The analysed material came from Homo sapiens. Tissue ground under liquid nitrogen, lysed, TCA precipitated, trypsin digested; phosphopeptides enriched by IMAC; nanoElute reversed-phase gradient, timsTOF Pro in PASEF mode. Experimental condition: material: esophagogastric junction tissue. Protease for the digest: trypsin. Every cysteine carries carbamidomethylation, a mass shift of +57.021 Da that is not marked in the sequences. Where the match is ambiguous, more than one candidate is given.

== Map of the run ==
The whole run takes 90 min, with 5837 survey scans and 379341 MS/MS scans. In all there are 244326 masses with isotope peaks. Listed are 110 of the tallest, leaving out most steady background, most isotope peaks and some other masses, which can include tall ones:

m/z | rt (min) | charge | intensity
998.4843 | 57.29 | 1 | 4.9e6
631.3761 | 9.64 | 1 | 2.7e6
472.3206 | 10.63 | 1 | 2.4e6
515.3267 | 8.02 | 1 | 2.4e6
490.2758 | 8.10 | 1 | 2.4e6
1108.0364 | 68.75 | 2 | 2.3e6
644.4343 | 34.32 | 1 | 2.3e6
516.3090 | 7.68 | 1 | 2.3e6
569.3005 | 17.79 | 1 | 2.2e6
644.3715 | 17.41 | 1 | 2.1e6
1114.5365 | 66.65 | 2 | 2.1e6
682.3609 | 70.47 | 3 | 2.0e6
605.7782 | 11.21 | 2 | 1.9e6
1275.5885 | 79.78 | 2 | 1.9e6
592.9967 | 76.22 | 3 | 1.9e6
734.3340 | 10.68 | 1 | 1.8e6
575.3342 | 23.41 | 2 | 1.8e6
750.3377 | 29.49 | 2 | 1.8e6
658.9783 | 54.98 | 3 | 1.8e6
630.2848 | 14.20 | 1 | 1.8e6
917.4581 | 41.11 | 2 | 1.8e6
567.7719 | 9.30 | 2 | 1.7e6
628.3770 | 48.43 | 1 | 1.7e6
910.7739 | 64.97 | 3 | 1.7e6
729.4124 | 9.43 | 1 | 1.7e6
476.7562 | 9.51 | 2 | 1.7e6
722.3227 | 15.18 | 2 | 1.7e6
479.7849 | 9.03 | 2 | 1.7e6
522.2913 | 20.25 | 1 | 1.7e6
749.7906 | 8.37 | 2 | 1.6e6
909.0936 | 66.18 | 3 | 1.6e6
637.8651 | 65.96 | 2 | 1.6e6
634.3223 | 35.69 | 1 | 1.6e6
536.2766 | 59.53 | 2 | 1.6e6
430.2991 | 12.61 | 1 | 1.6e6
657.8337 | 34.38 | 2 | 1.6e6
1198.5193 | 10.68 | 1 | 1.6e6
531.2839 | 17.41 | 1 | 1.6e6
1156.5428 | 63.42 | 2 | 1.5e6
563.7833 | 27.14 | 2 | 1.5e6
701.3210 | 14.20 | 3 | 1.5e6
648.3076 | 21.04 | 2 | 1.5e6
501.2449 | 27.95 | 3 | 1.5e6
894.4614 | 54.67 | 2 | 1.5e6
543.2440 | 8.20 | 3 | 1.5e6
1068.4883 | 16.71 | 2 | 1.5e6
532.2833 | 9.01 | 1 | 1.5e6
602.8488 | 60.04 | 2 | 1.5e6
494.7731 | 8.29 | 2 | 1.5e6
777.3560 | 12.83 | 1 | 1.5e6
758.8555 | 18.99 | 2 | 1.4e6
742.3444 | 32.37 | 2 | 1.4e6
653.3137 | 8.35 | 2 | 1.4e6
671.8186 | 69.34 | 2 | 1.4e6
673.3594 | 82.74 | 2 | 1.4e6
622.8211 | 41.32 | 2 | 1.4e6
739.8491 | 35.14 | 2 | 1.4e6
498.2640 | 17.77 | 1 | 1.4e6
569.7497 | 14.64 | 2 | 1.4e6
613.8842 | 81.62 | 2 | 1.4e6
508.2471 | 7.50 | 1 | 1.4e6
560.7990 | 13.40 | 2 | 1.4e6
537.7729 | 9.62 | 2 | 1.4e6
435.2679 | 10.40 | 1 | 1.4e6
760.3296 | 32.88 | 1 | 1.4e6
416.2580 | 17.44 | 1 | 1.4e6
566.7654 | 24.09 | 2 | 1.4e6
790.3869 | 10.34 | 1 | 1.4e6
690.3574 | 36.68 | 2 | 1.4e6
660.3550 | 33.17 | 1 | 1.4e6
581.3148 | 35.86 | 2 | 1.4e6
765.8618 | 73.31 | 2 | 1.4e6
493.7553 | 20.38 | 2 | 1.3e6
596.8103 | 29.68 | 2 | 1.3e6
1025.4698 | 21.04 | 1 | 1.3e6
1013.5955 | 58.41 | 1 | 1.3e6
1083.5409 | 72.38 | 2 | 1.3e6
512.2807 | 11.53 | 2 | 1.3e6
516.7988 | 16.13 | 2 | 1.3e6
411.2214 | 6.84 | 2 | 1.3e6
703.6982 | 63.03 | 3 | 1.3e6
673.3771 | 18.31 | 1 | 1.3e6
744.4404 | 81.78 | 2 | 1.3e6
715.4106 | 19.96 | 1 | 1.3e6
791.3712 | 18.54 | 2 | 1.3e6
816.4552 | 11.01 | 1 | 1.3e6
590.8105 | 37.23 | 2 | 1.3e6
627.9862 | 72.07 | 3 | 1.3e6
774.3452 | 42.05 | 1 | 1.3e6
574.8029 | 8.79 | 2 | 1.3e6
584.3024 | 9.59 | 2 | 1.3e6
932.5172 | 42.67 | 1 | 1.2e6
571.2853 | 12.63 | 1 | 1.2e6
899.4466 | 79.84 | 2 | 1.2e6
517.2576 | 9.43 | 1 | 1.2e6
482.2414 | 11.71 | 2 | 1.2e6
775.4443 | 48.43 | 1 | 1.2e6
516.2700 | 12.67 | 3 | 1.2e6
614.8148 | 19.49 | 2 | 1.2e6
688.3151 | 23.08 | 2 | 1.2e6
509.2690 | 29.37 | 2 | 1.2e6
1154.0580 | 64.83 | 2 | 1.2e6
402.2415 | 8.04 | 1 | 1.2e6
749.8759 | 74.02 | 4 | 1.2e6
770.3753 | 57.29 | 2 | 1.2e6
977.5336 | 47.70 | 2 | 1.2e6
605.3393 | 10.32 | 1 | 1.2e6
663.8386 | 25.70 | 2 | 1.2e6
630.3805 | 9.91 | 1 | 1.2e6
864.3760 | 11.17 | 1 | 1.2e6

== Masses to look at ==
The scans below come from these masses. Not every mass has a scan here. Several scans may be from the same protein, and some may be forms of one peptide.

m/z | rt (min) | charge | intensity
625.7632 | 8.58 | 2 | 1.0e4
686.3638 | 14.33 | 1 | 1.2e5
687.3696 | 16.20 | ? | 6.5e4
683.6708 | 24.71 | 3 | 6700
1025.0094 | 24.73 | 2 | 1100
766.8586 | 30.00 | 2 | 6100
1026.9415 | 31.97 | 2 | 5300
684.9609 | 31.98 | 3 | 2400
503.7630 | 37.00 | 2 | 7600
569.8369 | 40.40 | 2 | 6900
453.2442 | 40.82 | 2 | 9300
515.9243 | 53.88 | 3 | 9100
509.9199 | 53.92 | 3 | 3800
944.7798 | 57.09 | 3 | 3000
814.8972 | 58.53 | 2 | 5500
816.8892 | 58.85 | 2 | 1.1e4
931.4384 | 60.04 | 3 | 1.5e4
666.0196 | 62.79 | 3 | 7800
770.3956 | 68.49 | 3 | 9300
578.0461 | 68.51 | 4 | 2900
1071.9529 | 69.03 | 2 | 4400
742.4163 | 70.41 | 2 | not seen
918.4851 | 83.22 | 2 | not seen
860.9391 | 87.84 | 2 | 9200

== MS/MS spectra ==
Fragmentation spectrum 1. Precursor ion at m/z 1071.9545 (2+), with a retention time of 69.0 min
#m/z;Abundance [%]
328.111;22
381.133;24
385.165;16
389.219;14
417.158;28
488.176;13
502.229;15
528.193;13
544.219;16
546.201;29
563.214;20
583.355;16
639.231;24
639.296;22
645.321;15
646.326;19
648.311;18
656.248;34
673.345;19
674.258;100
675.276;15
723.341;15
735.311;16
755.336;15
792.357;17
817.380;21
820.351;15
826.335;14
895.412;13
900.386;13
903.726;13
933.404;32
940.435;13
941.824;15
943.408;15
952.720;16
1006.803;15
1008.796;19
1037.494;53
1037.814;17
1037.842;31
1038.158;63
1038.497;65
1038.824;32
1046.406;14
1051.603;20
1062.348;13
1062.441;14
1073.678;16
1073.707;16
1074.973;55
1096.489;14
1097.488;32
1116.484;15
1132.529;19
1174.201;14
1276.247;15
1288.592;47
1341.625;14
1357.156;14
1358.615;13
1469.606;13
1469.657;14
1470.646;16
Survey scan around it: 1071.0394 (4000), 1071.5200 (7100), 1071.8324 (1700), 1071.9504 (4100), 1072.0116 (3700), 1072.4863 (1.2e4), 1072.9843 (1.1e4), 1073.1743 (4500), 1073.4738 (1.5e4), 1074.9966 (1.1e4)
Top hit: EESAEQPEFYYDEFGFR
How sure: probable, 90%
Peak assignments:
933.404,y7
735.311,y11(2+)
417.158,b4
546.201,b5
674.258,b6
328.111,b3-H2O
528.193,b5-H2O
656.248,b6-H2O
502.229,QPEF internal

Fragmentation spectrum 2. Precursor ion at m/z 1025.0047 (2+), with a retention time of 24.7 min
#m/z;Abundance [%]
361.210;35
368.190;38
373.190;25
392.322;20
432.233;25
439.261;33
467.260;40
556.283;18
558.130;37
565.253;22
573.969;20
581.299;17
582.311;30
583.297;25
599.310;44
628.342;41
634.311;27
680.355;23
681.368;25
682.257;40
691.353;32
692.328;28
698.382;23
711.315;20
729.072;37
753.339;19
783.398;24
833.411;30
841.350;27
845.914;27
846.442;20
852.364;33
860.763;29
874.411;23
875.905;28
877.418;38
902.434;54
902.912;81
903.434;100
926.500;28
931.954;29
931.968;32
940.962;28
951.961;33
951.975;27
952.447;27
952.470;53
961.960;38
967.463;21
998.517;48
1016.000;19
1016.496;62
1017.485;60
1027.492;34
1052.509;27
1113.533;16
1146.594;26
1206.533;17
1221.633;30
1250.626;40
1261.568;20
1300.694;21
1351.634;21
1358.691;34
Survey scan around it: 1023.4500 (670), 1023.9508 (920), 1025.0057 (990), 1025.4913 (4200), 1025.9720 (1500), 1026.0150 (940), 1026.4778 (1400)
Top hit: AVQSVNVTHDAVHAQMDVK
How sure: secure, 99%
Peak assignments:
361.210,y3
691.353,y6
998.517,y9
1113.533,y10
1351.634,y12
599.310,b6
698.382,b7
1221.633,b12
1358.691,b13
902.434,b17(2+)
951.961,b18(2+)
368.190,b4-H2O
467.260,b5-H2O
581.299,b6-H2O
681.368,b7-NH3
1016.000,precursor-H2O(2+)
1016.496,precursor-NH3(2+)
952.470,b18(2+) iso1

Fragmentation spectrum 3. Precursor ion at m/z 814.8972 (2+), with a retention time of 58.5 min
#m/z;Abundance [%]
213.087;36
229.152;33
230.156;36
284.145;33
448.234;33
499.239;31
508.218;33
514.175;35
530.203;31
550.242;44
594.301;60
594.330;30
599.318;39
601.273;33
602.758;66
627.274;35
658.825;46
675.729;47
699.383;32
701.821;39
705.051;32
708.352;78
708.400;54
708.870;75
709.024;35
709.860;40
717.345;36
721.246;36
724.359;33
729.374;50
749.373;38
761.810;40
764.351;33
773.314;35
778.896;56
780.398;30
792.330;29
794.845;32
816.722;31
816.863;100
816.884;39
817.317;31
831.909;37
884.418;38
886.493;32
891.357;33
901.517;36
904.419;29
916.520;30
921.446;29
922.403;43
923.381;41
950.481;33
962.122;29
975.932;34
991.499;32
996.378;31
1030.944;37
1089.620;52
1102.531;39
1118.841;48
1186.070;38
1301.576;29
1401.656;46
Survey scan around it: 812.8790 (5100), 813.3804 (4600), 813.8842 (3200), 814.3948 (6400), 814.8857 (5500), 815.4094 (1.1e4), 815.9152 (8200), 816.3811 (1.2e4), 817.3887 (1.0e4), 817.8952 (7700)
Top hit: DADSTEFRPNAPVPL
How sure: outside chance, 35%
Alternative assignments: something unlisted (favoured, 65%)
Peak assignments:
229.152,y2
922.403,b8
602.758,b11(2+)
1301.576,b12

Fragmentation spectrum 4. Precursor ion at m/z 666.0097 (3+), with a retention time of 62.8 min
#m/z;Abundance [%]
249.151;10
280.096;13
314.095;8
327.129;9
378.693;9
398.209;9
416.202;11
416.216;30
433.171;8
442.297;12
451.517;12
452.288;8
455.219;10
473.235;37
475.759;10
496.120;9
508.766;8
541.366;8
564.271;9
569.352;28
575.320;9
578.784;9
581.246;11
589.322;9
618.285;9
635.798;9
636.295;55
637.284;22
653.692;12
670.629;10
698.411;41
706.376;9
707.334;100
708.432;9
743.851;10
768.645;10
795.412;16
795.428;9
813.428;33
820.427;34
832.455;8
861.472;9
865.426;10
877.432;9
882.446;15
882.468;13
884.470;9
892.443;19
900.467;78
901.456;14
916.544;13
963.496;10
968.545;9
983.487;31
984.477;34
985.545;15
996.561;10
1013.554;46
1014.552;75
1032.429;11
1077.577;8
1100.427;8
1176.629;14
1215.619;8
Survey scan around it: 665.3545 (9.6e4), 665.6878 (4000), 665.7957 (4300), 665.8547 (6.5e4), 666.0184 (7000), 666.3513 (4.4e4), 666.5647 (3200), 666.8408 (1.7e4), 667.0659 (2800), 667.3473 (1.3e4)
Top hit: KLDIVEDSIYIAYGPN[+0.9840]GK
How sure: probable, 95%
Peak assignments:
416.216,y4
473.235,y5
636.295,y6
707.334,y7
820.427,y8
983.487,y9
698.411,b6
813.428,b7
900.467,b8
1013.554,b9
1176.629,b10
452.288,b4-H2O
795.428,b7-H2O
398.209,b7-H2O(2+)
882.446,b8-H2O
327.129,GPN[+0.9840]G internal
433.171,YGPN[+0.9840] internal

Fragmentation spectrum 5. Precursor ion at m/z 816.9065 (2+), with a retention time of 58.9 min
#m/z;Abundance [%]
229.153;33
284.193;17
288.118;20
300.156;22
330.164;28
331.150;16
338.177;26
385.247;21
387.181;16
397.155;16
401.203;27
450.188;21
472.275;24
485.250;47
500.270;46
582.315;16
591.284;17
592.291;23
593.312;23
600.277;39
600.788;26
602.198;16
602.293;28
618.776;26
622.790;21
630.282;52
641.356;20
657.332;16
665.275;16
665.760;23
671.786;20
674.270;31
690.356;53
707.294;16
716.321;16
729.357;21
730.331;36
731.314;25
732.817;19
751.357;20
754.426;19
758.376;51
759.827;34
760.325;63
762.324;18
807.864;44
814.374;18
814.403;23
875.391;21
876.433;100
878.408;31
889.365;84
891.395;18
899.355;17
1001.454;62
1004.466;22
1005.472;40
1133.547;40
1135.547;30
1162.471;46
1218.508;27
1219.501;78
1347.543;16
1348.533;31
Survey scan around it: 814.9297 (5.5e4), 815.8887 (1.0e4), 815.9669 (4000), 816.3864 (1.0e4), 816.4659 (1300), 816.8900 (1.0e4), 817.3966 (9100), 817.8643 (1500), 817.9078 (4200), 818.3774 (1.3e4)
Top hit: ITDAVQEWVMNQAK
How sure: secure, 99%
Peak assignments:
591.284,y5
690.356,y6
876.433,y7
1005.472,y8
1133.547,y9
330.164,b3
401.203,b4
500.270,b5
751.357,y13-H2O(2+)
472.275,a5

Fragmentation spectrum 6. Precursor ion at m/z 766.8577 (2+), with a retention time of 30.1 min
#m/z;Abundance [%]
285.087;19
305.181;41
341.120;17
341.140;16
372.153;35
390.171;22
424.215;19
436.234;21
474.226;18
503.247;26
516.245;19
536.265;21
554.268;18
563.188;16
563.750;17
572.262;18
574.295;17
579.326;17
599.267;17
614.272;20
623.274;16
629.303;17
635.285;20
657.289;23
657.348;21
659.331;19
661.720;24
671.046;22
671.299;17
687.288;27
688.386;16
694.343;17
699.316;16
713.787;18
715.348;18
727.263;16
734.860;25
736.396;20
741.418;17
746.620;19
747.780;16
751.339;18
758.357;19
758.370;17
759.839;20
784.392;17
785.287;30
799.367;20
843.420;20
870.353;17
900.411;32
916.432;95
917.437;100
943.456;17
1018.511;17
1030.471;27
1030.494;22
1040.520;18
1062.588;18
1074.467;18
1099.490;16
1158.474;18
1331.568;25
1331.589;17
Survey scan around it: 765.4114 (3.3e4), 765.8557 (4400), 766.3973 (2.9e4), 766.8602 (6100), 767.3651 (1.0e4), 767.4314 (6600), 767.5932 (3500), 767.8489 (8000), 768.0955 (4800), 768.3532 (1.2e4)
Top hit: EM[+15.9949]ILNPEGDVNSAK
How sure: probable, 90%
Peak assignments:
305.181,y3
916.432,y9
1030.471,y10
390.171,b3
503.247,b4
900.411,b8
372.153,b3-H2O
734.860,precursor-CH4SO(2+)
758.357,precursor-NH3(2+)
917.437,y9 iso1

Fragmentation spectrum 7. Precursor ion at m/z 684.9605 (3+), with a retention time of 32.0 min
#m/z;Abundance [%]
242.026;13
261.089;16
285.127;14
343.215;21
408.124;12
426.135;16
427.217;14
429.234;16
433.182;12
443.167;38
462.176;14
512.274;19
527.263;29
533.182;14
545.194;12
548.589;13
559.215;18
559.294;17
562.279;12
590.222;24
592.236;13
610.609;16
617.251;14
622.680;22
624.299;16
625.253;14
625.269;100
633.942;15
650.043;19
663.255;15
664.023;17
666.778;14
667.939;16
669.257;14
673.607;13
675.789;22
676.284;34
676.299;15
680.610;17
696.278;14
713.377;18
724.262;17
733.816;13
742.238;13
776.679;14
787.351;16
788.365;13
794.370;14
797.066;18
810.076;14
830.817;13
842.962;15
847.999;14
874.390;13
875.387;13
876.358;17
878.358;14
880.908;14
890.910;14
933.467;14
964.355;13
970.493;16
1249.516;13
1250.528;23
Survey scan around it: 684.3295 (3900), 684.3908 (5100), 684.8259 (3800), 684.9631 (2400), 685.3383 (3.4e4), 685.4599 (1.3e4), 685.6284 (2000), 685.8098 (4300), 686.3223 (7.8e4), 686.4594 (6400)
Top hit: NCSVELTPDYSMESHQR
How sure: probable, 90%
Peak assignments:
527.263,y4
787.351,y6
874.390,y7
1249.516,y10
625.269,y10(2+)
675.789,y11(2+)
590.222,b5
666.778,y11-H2O(2+)
880.908,y15-H2O(2+)
443.167,b4-H2O
427.217,LTPD internal
429.234,SVEL internal
875.387,y7 iso1

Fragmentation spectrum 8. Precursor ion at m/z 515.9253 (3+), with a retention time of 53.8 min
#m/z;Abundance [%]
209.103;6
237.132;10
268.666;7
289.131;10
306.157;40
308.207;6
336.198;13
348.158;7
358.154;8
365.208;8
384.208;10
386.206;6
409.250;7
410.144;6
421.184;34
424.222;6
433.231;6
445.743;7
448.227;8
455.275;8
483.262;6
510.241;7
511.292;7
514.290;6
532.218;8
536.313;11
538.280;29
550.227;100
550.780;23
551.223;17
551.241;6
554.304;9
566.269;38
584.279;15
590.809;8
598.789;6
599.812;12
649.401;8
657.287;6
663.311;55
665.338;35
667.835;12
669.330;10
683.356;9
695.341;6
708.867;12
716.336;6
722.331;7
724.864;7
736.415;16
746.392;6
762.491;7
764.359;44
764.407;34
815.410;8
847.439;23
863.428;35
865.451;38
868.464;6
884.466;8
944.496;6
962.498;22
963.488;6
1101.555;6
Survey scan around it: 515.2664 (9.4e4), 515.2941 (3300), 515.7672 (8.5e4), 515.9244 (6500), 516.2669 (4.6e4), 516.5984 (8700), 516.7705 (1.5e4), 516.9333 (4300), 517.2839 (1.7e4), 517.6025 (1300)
Top hit: EAFVHVVTLEDMR
How sure: secure, 99%
Peak assignments:
306.157,y2
421.184,y3
550.227,y4
663.311,y5
764.359,y6
863.428,y7
962.498,y8
599.812,y10(2+)
708.867,y12(2+)
348.158,b3
584.279,b5
683.356,b6
289.131,y2-NH3
532.218,y4-H2O
944.496,y8-H2O
590.809,y10-H2O(2+)
566.269,b5-H2O
665.338,b6-H2O
764.407,b7-H2O
865.451,b8-H2O
433.231,b8-H2O(2+)
554.304,b10-H2O(2+)
237.132,VH internal

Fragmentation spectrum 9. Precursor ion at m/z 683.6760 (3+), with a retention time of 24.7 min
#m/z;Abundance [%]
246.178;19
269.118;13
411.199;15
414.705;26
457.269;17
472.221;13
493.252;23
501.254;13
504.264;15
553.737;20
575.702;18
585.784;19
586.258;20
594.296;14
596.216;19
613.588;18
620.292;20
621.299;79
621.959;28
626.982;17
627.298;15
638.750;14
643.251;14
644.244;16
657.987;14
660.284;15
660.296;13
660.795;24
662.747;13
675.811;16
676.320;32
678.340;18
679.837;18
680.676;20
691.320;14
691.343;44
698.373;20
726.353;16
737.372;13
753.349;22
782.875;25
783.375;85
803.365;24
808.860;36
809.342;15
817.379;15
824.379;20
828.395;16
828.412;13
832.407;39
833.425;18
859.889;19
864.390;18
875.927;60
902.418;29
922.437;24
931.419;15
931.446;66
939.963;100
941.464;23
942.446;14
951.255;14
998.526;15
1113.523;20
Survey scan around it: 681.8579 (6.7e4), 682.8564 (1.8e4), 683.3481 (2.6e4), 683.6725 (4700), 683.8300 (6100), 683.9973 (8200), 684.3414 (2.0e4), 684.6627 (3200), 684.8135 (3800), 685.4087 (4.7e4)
The same neutral mass as scan 2, in a different charge state and at about the same time. The peaks in common include scan 2's b7, b17(2+), y6 and y10.
Top hit: AVQSVNVTHDAVHAQMDVK
How sure: secure, 99%
Peak assignments:
246.178,y2
620.292,y5
691.343,y6
828.395,y7
414.705,y7(2+)
1113.523,y10
676.320,y12(2+)
782.875,y14(2+)
832.407,y15(2+)
875.927,y16(2+)
939.963,y17(2+)
698.373,b7
679.837,b13(2+)
902.418,b17(2+)
931.446,y17-NH3(2+)

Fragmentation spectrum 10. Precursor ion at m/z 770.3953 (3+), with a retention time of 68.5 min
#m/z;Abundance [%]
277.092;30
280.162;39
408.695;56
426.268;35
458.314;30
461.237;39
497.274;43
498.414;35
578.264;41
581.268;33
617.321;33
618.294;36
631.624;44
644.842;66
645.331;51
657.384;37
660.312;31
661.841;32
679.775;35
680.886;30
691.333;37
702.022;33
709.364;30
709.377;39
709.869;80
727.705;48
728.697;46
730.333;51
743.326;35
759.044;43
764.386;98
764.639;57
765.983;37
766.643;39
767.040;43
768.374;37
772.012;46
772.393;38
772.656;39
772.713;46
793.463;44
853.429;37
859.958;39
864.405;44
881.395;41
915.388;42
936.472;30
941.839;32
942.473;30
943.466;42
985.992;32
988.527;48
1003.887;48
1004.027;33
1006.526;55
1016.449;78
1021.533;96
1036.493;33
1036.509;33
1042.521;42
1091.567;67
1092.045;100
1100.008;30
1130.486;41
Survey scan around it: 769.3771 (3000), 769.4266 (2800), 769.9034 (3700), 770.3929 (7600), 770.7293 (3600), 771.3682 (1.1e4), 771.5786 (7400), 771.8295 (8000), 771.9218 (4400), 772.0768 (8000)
Top hit: KPSLLGGACHPWLFIEEAAGR
How sure: probable, 90%
Peak assignments:
644.842,y11(2+)
942.473,y17(2+)
1042.521,y19(2+)
727.705,y20(3+)
426.268,b4
1021.533,b10
709.377,b13(2+)
1004.027,b18(2+)
988.527,y9-NH3

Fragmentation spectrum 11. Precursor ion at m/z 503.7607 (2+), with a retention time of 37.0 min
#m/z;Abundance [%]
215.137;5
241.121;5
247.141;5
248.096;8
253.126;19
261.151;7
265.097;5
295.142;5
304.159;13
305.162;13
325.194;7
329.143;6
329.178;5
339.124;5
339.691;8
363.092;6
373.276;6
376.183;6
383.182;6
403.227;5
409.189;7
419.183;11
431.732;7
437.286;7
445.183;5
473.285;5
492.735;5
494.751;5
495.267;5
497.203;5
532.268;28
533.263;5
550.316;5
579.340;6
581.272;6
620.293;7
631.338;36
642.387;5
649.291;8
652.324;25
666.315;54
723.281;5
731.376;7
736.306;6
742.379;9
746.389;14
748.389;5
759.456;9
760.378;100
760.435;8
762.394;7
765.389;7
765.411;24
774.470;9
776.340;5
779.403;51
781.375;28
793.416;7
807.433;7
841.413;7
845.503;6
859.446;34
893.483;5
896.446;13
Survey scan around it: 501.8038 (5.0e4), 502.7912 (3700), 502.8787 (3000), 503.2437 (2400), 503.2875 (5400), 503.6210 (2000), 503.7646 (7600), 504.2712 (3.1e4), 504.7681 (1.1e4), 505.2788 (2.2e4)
Top hit: FVEVLDER
How sure: secure, 99%
Peak assignments:
304.159,y2
419.183,y3
532.268,y4
631.338,y5
760.378,y6
859.446,y7
247.141,b2
376.183,b3
494.751,precursor-H2O(2+)

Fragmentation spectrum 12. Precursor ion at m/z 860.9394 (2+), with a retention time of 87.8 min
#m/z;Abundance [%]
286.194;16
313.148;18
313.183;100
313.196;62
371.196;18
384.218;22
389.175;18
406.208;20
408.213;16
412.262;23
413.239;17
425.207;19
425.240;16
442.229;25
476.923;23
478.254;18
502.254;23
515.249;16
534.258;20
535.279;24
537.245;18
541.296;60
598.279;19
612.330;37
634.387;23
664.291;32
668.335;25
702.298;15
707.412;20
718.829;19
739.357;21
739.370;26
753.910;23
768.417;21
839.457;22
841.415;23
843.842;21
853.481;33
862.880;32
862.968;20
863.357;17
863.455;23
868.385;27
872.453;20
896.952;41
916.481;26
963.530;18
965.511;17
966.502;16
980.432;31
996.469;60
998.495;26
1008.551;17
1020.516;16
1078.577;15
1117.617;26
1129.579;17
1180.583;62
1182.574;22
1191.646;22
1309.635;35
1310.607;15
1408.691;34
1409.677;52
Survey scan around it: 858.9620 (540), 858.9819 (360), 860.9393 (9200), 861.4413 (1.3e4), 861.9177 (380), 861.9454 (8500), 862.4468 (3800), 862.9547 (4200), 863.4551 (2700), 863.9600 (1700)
Top hit: VNVVEALQEFWQMK
How sure: secure, 99%
Peak assignments:
406.208,y3
739.357,y5
868.385,y6
996.469,y7
1180.583,y9
1309.635,y10
1408.691,y11
313.183,b3
412.262,b4
541.296,b5
612.330,b6
853.481,b8
1129.579,b10
707.412,b7-H2O
965.511,b9-NH3
413.239,VEAL internal
442.229,NVVE internal

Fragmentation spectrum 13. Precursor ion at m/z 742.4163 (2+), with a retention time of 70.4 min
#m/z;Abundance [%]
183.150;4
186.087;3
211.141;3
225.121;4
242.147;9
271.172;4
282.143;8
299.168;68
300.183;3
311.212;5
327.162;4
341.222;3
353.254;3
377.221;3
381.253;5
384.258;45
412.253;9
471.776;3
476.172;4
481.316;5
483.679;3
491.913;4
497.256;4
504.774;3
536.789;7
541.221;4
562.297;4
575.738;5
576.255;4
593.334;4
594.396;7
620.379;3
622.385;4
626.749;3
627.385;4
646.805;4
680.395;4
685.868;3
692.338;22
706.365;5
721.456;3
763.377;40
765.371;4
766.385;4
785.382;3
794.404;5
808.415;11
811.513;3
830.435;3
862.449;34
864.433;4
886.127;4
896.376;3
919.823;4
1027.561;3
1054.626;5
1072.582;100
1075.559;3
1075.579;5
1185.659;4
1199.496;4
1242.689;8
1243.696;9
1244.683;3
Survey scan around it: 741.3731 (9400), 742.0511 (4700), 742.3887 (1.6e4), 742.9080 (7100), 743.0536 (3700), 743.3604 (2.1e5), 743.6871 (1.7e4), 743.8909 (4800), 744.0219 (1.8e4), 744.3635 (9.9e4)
Top hit: LQGLPIVAGTMDIR
How sure: secure, 99%
Peak assignments:
692.338,y6
763.377,y7
862.449,y8
1072.582,y10
536.789,y10(2+)
1185.659,y11
593.334,y11(2+)
1242.689,y12
685.868,y13(2+)
242.147,b2
299.168,b3
412.253,b4
622.385,b6
721.456,b7
225.121,b2-NH3
282.143,b3-NH3
271.172,a3
384.258,a4
594.396,a6
186.087,QG internal
211.141,LP internal
1243.696,y12 iso1

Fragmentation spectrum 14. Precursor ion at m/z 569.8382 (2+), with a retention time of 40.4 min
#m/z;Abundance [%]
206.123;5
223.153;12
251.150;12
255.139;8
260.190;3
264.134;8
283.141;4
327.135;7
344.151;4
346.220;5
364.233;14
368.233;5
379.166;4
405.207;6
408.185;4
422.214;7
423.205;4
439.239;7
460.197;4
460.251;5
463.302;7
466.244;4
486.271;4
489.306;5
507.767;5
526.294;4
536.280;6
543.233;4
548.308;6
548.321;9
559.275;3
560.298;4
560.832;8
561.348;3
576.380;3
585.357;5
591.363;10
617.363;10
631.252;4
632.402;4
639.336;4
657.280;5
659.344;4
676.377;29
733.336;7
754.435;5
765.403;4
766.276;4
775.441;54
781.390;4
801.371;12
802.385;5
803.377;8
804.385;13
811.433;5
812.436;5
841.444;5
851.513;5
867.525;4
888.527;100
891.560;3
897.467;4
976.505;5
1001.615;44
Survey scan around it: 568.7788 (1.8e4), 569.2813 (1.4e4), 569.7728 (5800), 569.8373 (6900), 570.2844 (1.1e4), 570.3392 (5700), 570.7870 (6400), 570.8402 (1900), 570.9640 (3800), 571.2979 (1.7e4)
Top hit: HLIVQYLPR
How sure: secure, 99%
Peak assignments:
548.321,y4
676.377,y5
775.441,y6
888.527,y7
1001.615,y8
251.150,b2
364.233,b3
463.302,b4
591.363,b5
754.435,b6
867.525,b7
368.233,y3-NH3
659.344,y5-NH3
346.220,b3-H2O
223.153,a2
560.832,precursor-H2O(2+)

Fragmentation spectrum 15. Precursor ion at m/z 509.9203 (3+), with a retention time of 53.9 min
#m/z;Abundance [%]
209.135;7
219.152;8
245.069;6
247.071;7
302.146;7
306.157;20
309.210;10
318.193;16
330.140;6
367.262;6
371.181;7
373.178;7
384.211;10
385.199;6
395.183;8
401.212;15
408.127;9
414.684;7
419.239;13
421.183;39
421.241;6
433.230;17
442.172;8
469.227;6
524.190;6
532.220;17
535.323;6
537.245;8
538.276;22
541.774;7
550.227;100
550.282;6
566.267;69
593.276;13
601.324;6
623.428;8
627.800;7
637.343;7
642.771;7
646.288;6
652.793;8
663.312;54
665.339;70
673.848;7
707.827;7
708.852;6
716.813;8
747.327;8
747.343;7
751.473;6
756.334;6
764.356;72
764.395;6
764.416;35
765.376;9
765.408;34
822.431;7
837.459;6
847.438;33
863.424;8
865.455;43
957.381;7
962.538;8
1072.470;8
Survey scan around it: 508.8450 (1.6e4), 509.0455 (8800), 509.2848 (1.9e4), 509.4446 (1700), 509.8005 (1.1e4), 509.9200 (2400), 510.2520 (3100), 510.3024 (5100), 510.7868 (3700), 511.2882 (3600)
Against scan 8, the neutral mass is about 18.01 Da lighter. The peaks in common include that scan's y2, y3, y4, y5, y6 and y7. Shifted by that mass: that scan's b3 to 330.140, b5 to 566.267, b6 to 665.339.
Top hit: [-18.0106]-EAFVHVVTLEDMR
How sure: favoured, 65%
Alternative assignments: something unlisted (outside chance, 35%)
Peak assignments:
306.157,y2
421.183,y3
550.227,y4
663.312,y5
764.356,y6
863.424,y7
550.282,y9(2+)
330.140,b3
566.267,b5
665.339,b6
764.416,b7
865.455,b8
433.230,b8(2+)
532.220,y4-H2O
646.288,y5-NH3
747.327,y6-NH3
541.774,y9-NH3(2+)
847.438,b8-H2O
302.146,a3
538.276,a5
637.343,a6
837.459,a8
247.071,DM internal

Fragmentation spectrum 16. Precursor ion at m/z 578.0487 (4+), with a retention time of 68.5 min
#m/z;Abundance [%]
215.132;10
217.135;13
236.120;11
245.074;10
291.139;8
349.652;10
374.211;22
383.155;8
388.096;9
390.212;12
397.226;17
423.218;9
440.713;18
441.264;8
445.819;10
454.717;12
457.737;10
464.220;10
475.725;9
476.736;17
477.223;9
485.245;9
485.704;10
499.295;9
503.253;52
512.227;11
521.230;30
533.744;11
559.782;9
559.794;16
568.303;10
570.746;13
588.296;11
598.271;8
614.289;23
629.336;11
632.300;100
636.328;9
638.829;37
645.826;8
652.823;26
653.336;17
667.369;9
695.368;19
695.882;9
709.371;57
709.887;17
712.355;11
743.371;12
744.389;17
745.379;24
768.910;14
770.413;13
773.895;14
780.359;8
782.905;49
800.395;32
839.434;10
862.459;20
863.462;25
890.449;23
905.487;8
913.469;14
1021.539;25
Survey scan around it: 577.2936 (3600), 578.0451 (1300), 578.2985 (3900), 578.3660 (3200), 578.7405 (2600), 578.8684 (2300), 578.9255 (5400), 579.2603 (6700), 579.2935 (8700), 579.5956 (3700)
Top hit: KPSLLGGACHPWLFIEEAAGR
How sure: probable, 90%
Peak assignments:
374.211,y4
503.253,y5
632.300,y6
745.379,y7
1021.539,b10
559.794,b11(2+)
652.823,b12(2+)
709.371,b13(2+)
782.905,b14(2+)
839.434,b15(2+)
712.355,b20(3+)
485.245,y5-H2O
614.289,y6-H2O
636.328,y11-NH3(2+)
773.895,b14-H2O(2+)

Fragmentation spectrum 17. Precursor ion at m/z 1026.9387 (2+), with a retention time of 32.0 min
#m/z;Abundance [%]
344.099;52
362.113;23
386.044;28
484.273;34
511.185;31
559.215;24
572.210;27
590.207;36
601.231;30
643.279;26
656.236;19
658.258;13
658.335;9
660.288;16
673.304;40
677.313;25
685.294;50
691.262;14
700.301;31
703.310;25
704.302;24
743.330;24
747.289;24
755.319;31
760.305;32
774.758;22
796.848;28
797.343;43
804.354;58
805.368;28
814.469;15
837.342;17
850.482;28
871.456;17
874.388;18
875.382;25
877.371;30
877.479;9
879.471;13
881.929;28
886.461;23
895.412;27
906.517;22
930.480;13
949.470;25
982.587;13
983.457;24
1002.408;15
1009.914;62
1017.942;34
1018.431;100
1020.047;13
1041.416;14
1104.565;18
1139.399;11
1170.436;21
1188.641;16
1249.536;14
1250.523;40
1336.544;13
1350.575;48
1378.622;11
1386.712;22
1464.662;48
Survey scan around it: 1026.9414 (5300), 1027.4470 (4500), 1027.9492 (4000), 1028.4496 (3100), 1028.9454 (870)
Top hit: NCSVELTPDYSMESHQR
How sure: probable, 90%
Peak assignments:
874.388,y7
1249.536,y10
1350.575,y11
796.848,y13(2+)
362.113,b3
703.310,b6
804.354,b7
344.099,b3-H2O
572.210,b5-H2O
685.294,b6-H2O
1017.942,precursor-H2O(2+)
1018.431,precursor-NH3(2+)
511.185,YSME internal
797.343,y13(2+) iso1

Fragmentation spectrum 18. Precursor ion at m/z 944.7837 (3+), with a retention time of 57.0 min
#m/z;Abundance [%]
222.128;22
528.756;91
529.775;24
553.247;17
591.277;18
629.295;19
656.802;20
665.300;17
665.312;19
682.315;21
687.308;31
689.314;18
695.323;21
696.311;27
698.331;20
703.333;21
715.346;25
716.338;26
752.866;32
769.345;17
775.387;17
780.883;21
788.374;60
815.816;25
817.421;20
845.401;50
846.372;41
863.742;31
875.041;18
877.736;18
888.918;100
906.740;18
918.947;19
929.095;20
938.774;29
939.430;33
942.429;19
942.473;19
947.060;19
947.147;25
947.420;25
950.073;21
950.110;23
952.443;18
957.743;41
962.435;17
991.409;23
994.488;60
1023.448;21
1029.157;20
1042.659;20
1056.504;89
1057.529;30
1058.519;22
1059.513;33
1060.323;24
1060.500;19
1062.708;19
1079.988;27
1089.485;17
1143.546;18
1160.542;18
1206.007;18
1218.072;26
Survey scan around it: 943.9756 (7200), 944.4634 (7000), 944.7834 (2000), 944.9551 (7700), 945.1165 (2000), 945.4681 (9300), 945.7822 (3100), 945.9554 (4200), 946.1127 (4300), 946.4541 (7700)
Top hit: VYKEEGDEPGSSLLANSPLMEDAPQR
How sure: probable, 90%
Peak assignments:
715.346,y6
846.372,y7
1056.504,y9
528.756,y9(2+)
1143.546,y10
629.295,y11(2+)
696.311,b13(2+)
752.866,b14(2+)
788.374,b15(2+)
845.401,b16(2+)
888.918,b17(2+)
1059.513,b20(2+)
942.429,y8-NH3
689.314,b6-NH3
687.308,b13-H2O(2+)
938.774,precursor-H2O(3+)

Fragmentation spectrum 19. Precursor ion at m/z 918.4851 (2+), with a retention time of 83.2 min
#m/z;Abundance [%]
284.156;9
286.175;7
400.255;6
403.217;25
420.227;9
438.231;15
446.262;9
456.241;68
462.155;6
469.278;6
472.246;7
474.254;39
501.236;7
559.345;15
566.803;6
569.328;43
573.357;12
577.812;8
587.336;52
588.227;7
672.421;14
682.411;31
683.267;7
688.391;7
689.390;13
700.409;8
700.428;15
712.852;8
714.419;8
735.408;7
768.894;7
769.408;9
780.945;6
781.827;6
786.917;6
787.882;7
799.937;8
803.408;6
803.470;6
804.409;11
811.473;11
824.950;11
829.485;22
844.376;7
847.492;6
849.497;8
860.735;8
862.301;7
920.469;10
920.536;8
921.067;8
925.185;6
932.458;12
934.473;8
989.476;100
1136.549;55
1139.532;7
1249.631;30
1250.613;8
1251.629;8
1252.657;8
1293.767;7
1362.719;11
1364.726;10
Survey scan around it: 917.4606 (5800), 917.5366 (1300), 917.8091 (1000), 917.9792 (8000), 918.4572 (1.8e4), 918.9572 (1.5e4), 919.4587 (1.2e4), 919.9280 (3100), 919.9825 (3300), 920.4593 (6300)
Top hit: STITALLFGEDDLEALK
How sure: secure, 99%
Peak assignments:
573.357,y5
688.391,y6
803.408,y7
932.458,y8
989.476,y9
1136.549,y10
1249.631,y11
1362.719,y12
403.217,b4
474.254,b5
587.336,b6
700.428,b7
847.492,b8
284.156,b3-H2O
456.241,b5-H2O
569.328,b6-H2O
682.411,b7-H2O
829.485,b8-H2O
446.262,a5
559.345,a6
286.175,ITA internal

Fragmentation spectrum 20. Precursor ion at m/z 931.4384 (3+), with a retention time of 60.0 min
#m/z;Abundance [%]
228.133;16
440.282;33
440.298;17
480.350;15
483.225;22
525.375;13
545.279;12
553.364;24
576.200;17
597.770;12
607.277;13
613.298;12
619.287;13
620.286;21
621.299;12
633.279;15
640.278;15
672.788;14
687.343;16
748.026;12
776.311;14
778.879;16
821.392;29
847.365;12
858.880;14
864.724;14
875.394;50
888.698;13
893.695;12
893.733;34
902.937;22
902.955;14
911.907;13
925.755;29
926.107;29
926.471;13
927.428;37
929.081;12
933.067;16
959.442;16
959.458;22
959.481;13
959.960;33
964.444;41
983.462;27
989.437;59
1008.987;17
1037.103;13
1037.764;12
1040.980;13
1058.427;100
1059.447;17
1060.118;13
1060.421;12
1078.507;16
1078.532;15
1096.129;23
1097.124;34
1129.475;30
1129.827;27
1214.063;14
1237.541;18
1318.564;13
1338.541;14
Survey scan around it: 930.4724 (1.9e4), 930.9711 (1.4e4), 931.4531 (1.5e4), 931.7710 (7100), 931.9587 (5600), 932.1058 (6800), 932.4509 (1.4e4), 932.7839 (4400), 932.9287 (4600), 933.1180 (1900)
Top hit: ISMFCHVNPEQVICIHDVSSTYR
How sure: probable, 90%
Peak assignments:
613.298,y5
964.444,y8
1237.541,y10
619.287,y10(2+)
959.458,y16(2+)
1008.987,y17(2+)
776.311,b6
875.394,b7
989.437,b8
983.462,b16(2+)
1040.980,b17(2+)
925.755,precursor-NH3(3+)
959.960,y16(2+) iso1

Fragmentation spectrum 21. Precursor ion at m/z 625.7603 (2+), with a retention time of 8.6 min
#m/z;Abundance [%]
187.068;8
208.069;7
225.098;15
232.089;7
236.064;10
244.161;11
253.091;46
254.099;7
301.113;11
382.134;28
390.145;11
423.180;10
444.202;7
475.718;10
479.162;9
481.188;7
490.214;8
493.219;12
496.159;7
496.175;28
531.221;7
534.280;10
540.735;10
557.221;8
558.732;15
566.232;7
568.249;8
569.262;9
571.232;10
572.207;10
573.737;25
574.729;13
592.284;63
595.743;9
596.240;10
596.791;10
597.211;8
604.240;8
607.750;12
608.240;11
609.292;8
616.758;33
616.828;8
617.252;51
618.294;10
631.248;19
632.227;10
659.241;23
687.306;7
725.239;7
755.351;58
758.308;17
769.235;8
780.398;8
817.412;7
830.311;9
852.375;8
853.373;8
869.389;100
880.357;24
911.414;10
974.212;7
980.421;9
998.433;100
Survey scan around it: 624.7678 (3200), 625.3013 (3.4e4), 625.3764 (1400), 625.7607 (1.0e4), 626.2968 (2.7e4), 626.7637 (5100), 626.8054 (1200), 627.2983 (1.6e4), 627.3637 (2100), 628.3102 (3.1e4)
Top hit: DHENYVACSR
How sure: secure, 99%
Peak assignments:
493.219,y4
592.284,y5
755.351,y6
869.389,y7
998.433,y8
568.249,y9(2+)
253.091,b2
382.134,b3
496.175,b4
659.241,b5
758.308,b6
980.421,y8-H2O
225.098,a2
631.248,a5
616.758,precursor-H2O(2+)
617.252,precursor-NH3(2+)

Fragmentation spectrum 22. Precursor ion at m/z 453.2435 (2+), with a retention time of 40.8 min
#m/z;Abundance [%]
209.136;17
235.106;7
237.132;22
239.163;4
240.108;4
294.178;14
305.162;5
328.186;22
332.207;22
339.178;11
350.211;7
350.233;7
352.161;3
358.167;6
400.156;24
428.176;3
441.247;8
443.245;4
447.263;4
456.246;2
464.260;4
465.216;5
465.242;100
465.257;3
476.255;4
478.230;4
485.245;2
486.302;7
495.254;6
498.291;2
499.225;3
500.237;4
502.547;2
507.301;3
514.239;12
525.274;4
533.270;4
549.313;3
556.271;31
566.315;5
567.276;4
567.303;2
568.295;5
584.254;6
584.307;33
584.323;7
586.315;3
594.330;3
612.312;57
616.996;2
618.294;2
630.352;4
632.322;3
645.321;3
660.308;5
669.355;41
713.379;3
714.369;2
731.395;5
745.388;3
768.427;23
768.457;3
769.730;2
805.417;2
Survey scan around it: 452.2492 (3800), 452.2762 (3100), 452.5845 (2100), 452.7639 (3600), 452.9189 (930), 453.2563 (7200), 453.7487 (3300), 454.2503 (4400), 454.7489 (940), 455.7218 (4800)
Top hit: HVIDFFK
How sure: secure, 99%
Peak assignments:
294.178,y2
441.247,y3
556.271,y4
669.355,y5
768.427,y6
237.132,b2
350.211,b3
465.242,b4
612.312,b5
332.207,b3-H2O
209.136,a2
328.186,VID internal

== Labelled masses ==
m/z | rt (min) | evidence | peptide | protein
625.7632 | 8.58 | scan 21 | DHENYVACSR | SGSM3
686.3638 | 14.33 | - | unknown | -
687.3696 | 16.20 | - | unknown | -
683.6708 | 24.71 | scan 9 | AVQSVNVTHDAVHAQMDVK | SGSM3
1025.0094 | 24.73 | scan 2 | AVQSVNVTHDAVHAQMDVK | SGSM3
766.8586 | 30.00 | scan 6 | EM[+15.9949]ILNPEGDVNSAK | RBM12
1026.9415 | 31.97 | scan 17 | NCSVELTPDYSMESHQR | SGSM3
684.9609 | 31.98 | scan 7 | NCSVELTPDYSMESHQR | SGSM3
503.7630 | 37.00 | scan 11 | FVEVLDER | SGSM3
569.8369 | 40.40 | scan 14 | HLIVQYLPR | SGSM3
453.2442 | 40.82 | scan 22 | HVIDFFK | RBM12
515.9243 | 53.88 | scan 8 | EAFVHVVTLEDMR | RBM12
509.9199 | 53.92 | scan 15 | [-18.0106]-EAFVHVVTLEDMR (uncertain) | RBM12, if the peptide is right
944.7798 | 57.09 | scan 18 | VYKEEGDEPGSSLLANSPLMEDAPQR | SGSM3
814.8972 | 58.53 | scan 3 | DADSTEFRPNAPVPL (only a guess) | CTPS2, if the peptide is right
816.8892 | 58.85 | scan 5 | ITDAVQEWVMNQAK | CTPS2
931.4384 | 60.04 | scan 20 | ISMFCHVNPEQVICIHDVSSTYR | CTPS2
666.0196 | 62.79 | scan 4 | KLDIVEDSIYIAYGPN[+0.9840]GK | RBM12
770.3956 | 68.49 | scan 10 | KPSLLGGACHPWLFIEEAAGR | SGSM3
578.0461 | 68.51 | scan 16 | KPSLLGGACHPWLFIEEAAGR | SGSM3
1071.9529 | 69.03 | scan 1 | EESAEQPEFYYDEFGFR | SGSM3
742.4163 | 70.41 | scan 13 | LQGLPIVAGTMDIR | RBM12
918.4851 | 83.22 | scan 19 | STITALLFGEDDLEALK | SGSM3
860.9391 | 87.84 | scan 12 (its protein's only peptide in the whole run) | VNVVEALQEFWQMK | LIX1L (rests on one peptide)

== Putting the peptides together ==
- Scans 1, 2, 7, 9, 10, 11, 14, 16, 17, 18, 19 and 21: 9 peptides of Small G protein signaling modulator 3 (SGSM3, Q96HU1). These scans cover residues 32-74, 253-261, 406-422, 453-479, 533-540, 578-598 and 635-653 of its 749 residues.
- Scans 4, 6, 8, 13 and 22: 5 peptides of RNA-binding protein 12 (RBM12, Q9NTZ6). These scans cover residues 7-20, 445-469, 530-543 and 613-625 of its 932 residues. Scan 15 may belong here too.
- Scans 5 and 20: 2 peptides of CTP synthase 2 (CTPS2, Q9NRF8). These scans cover residues 117-130 and 230-252 of its 586 residues. Scan 3 may belong here too.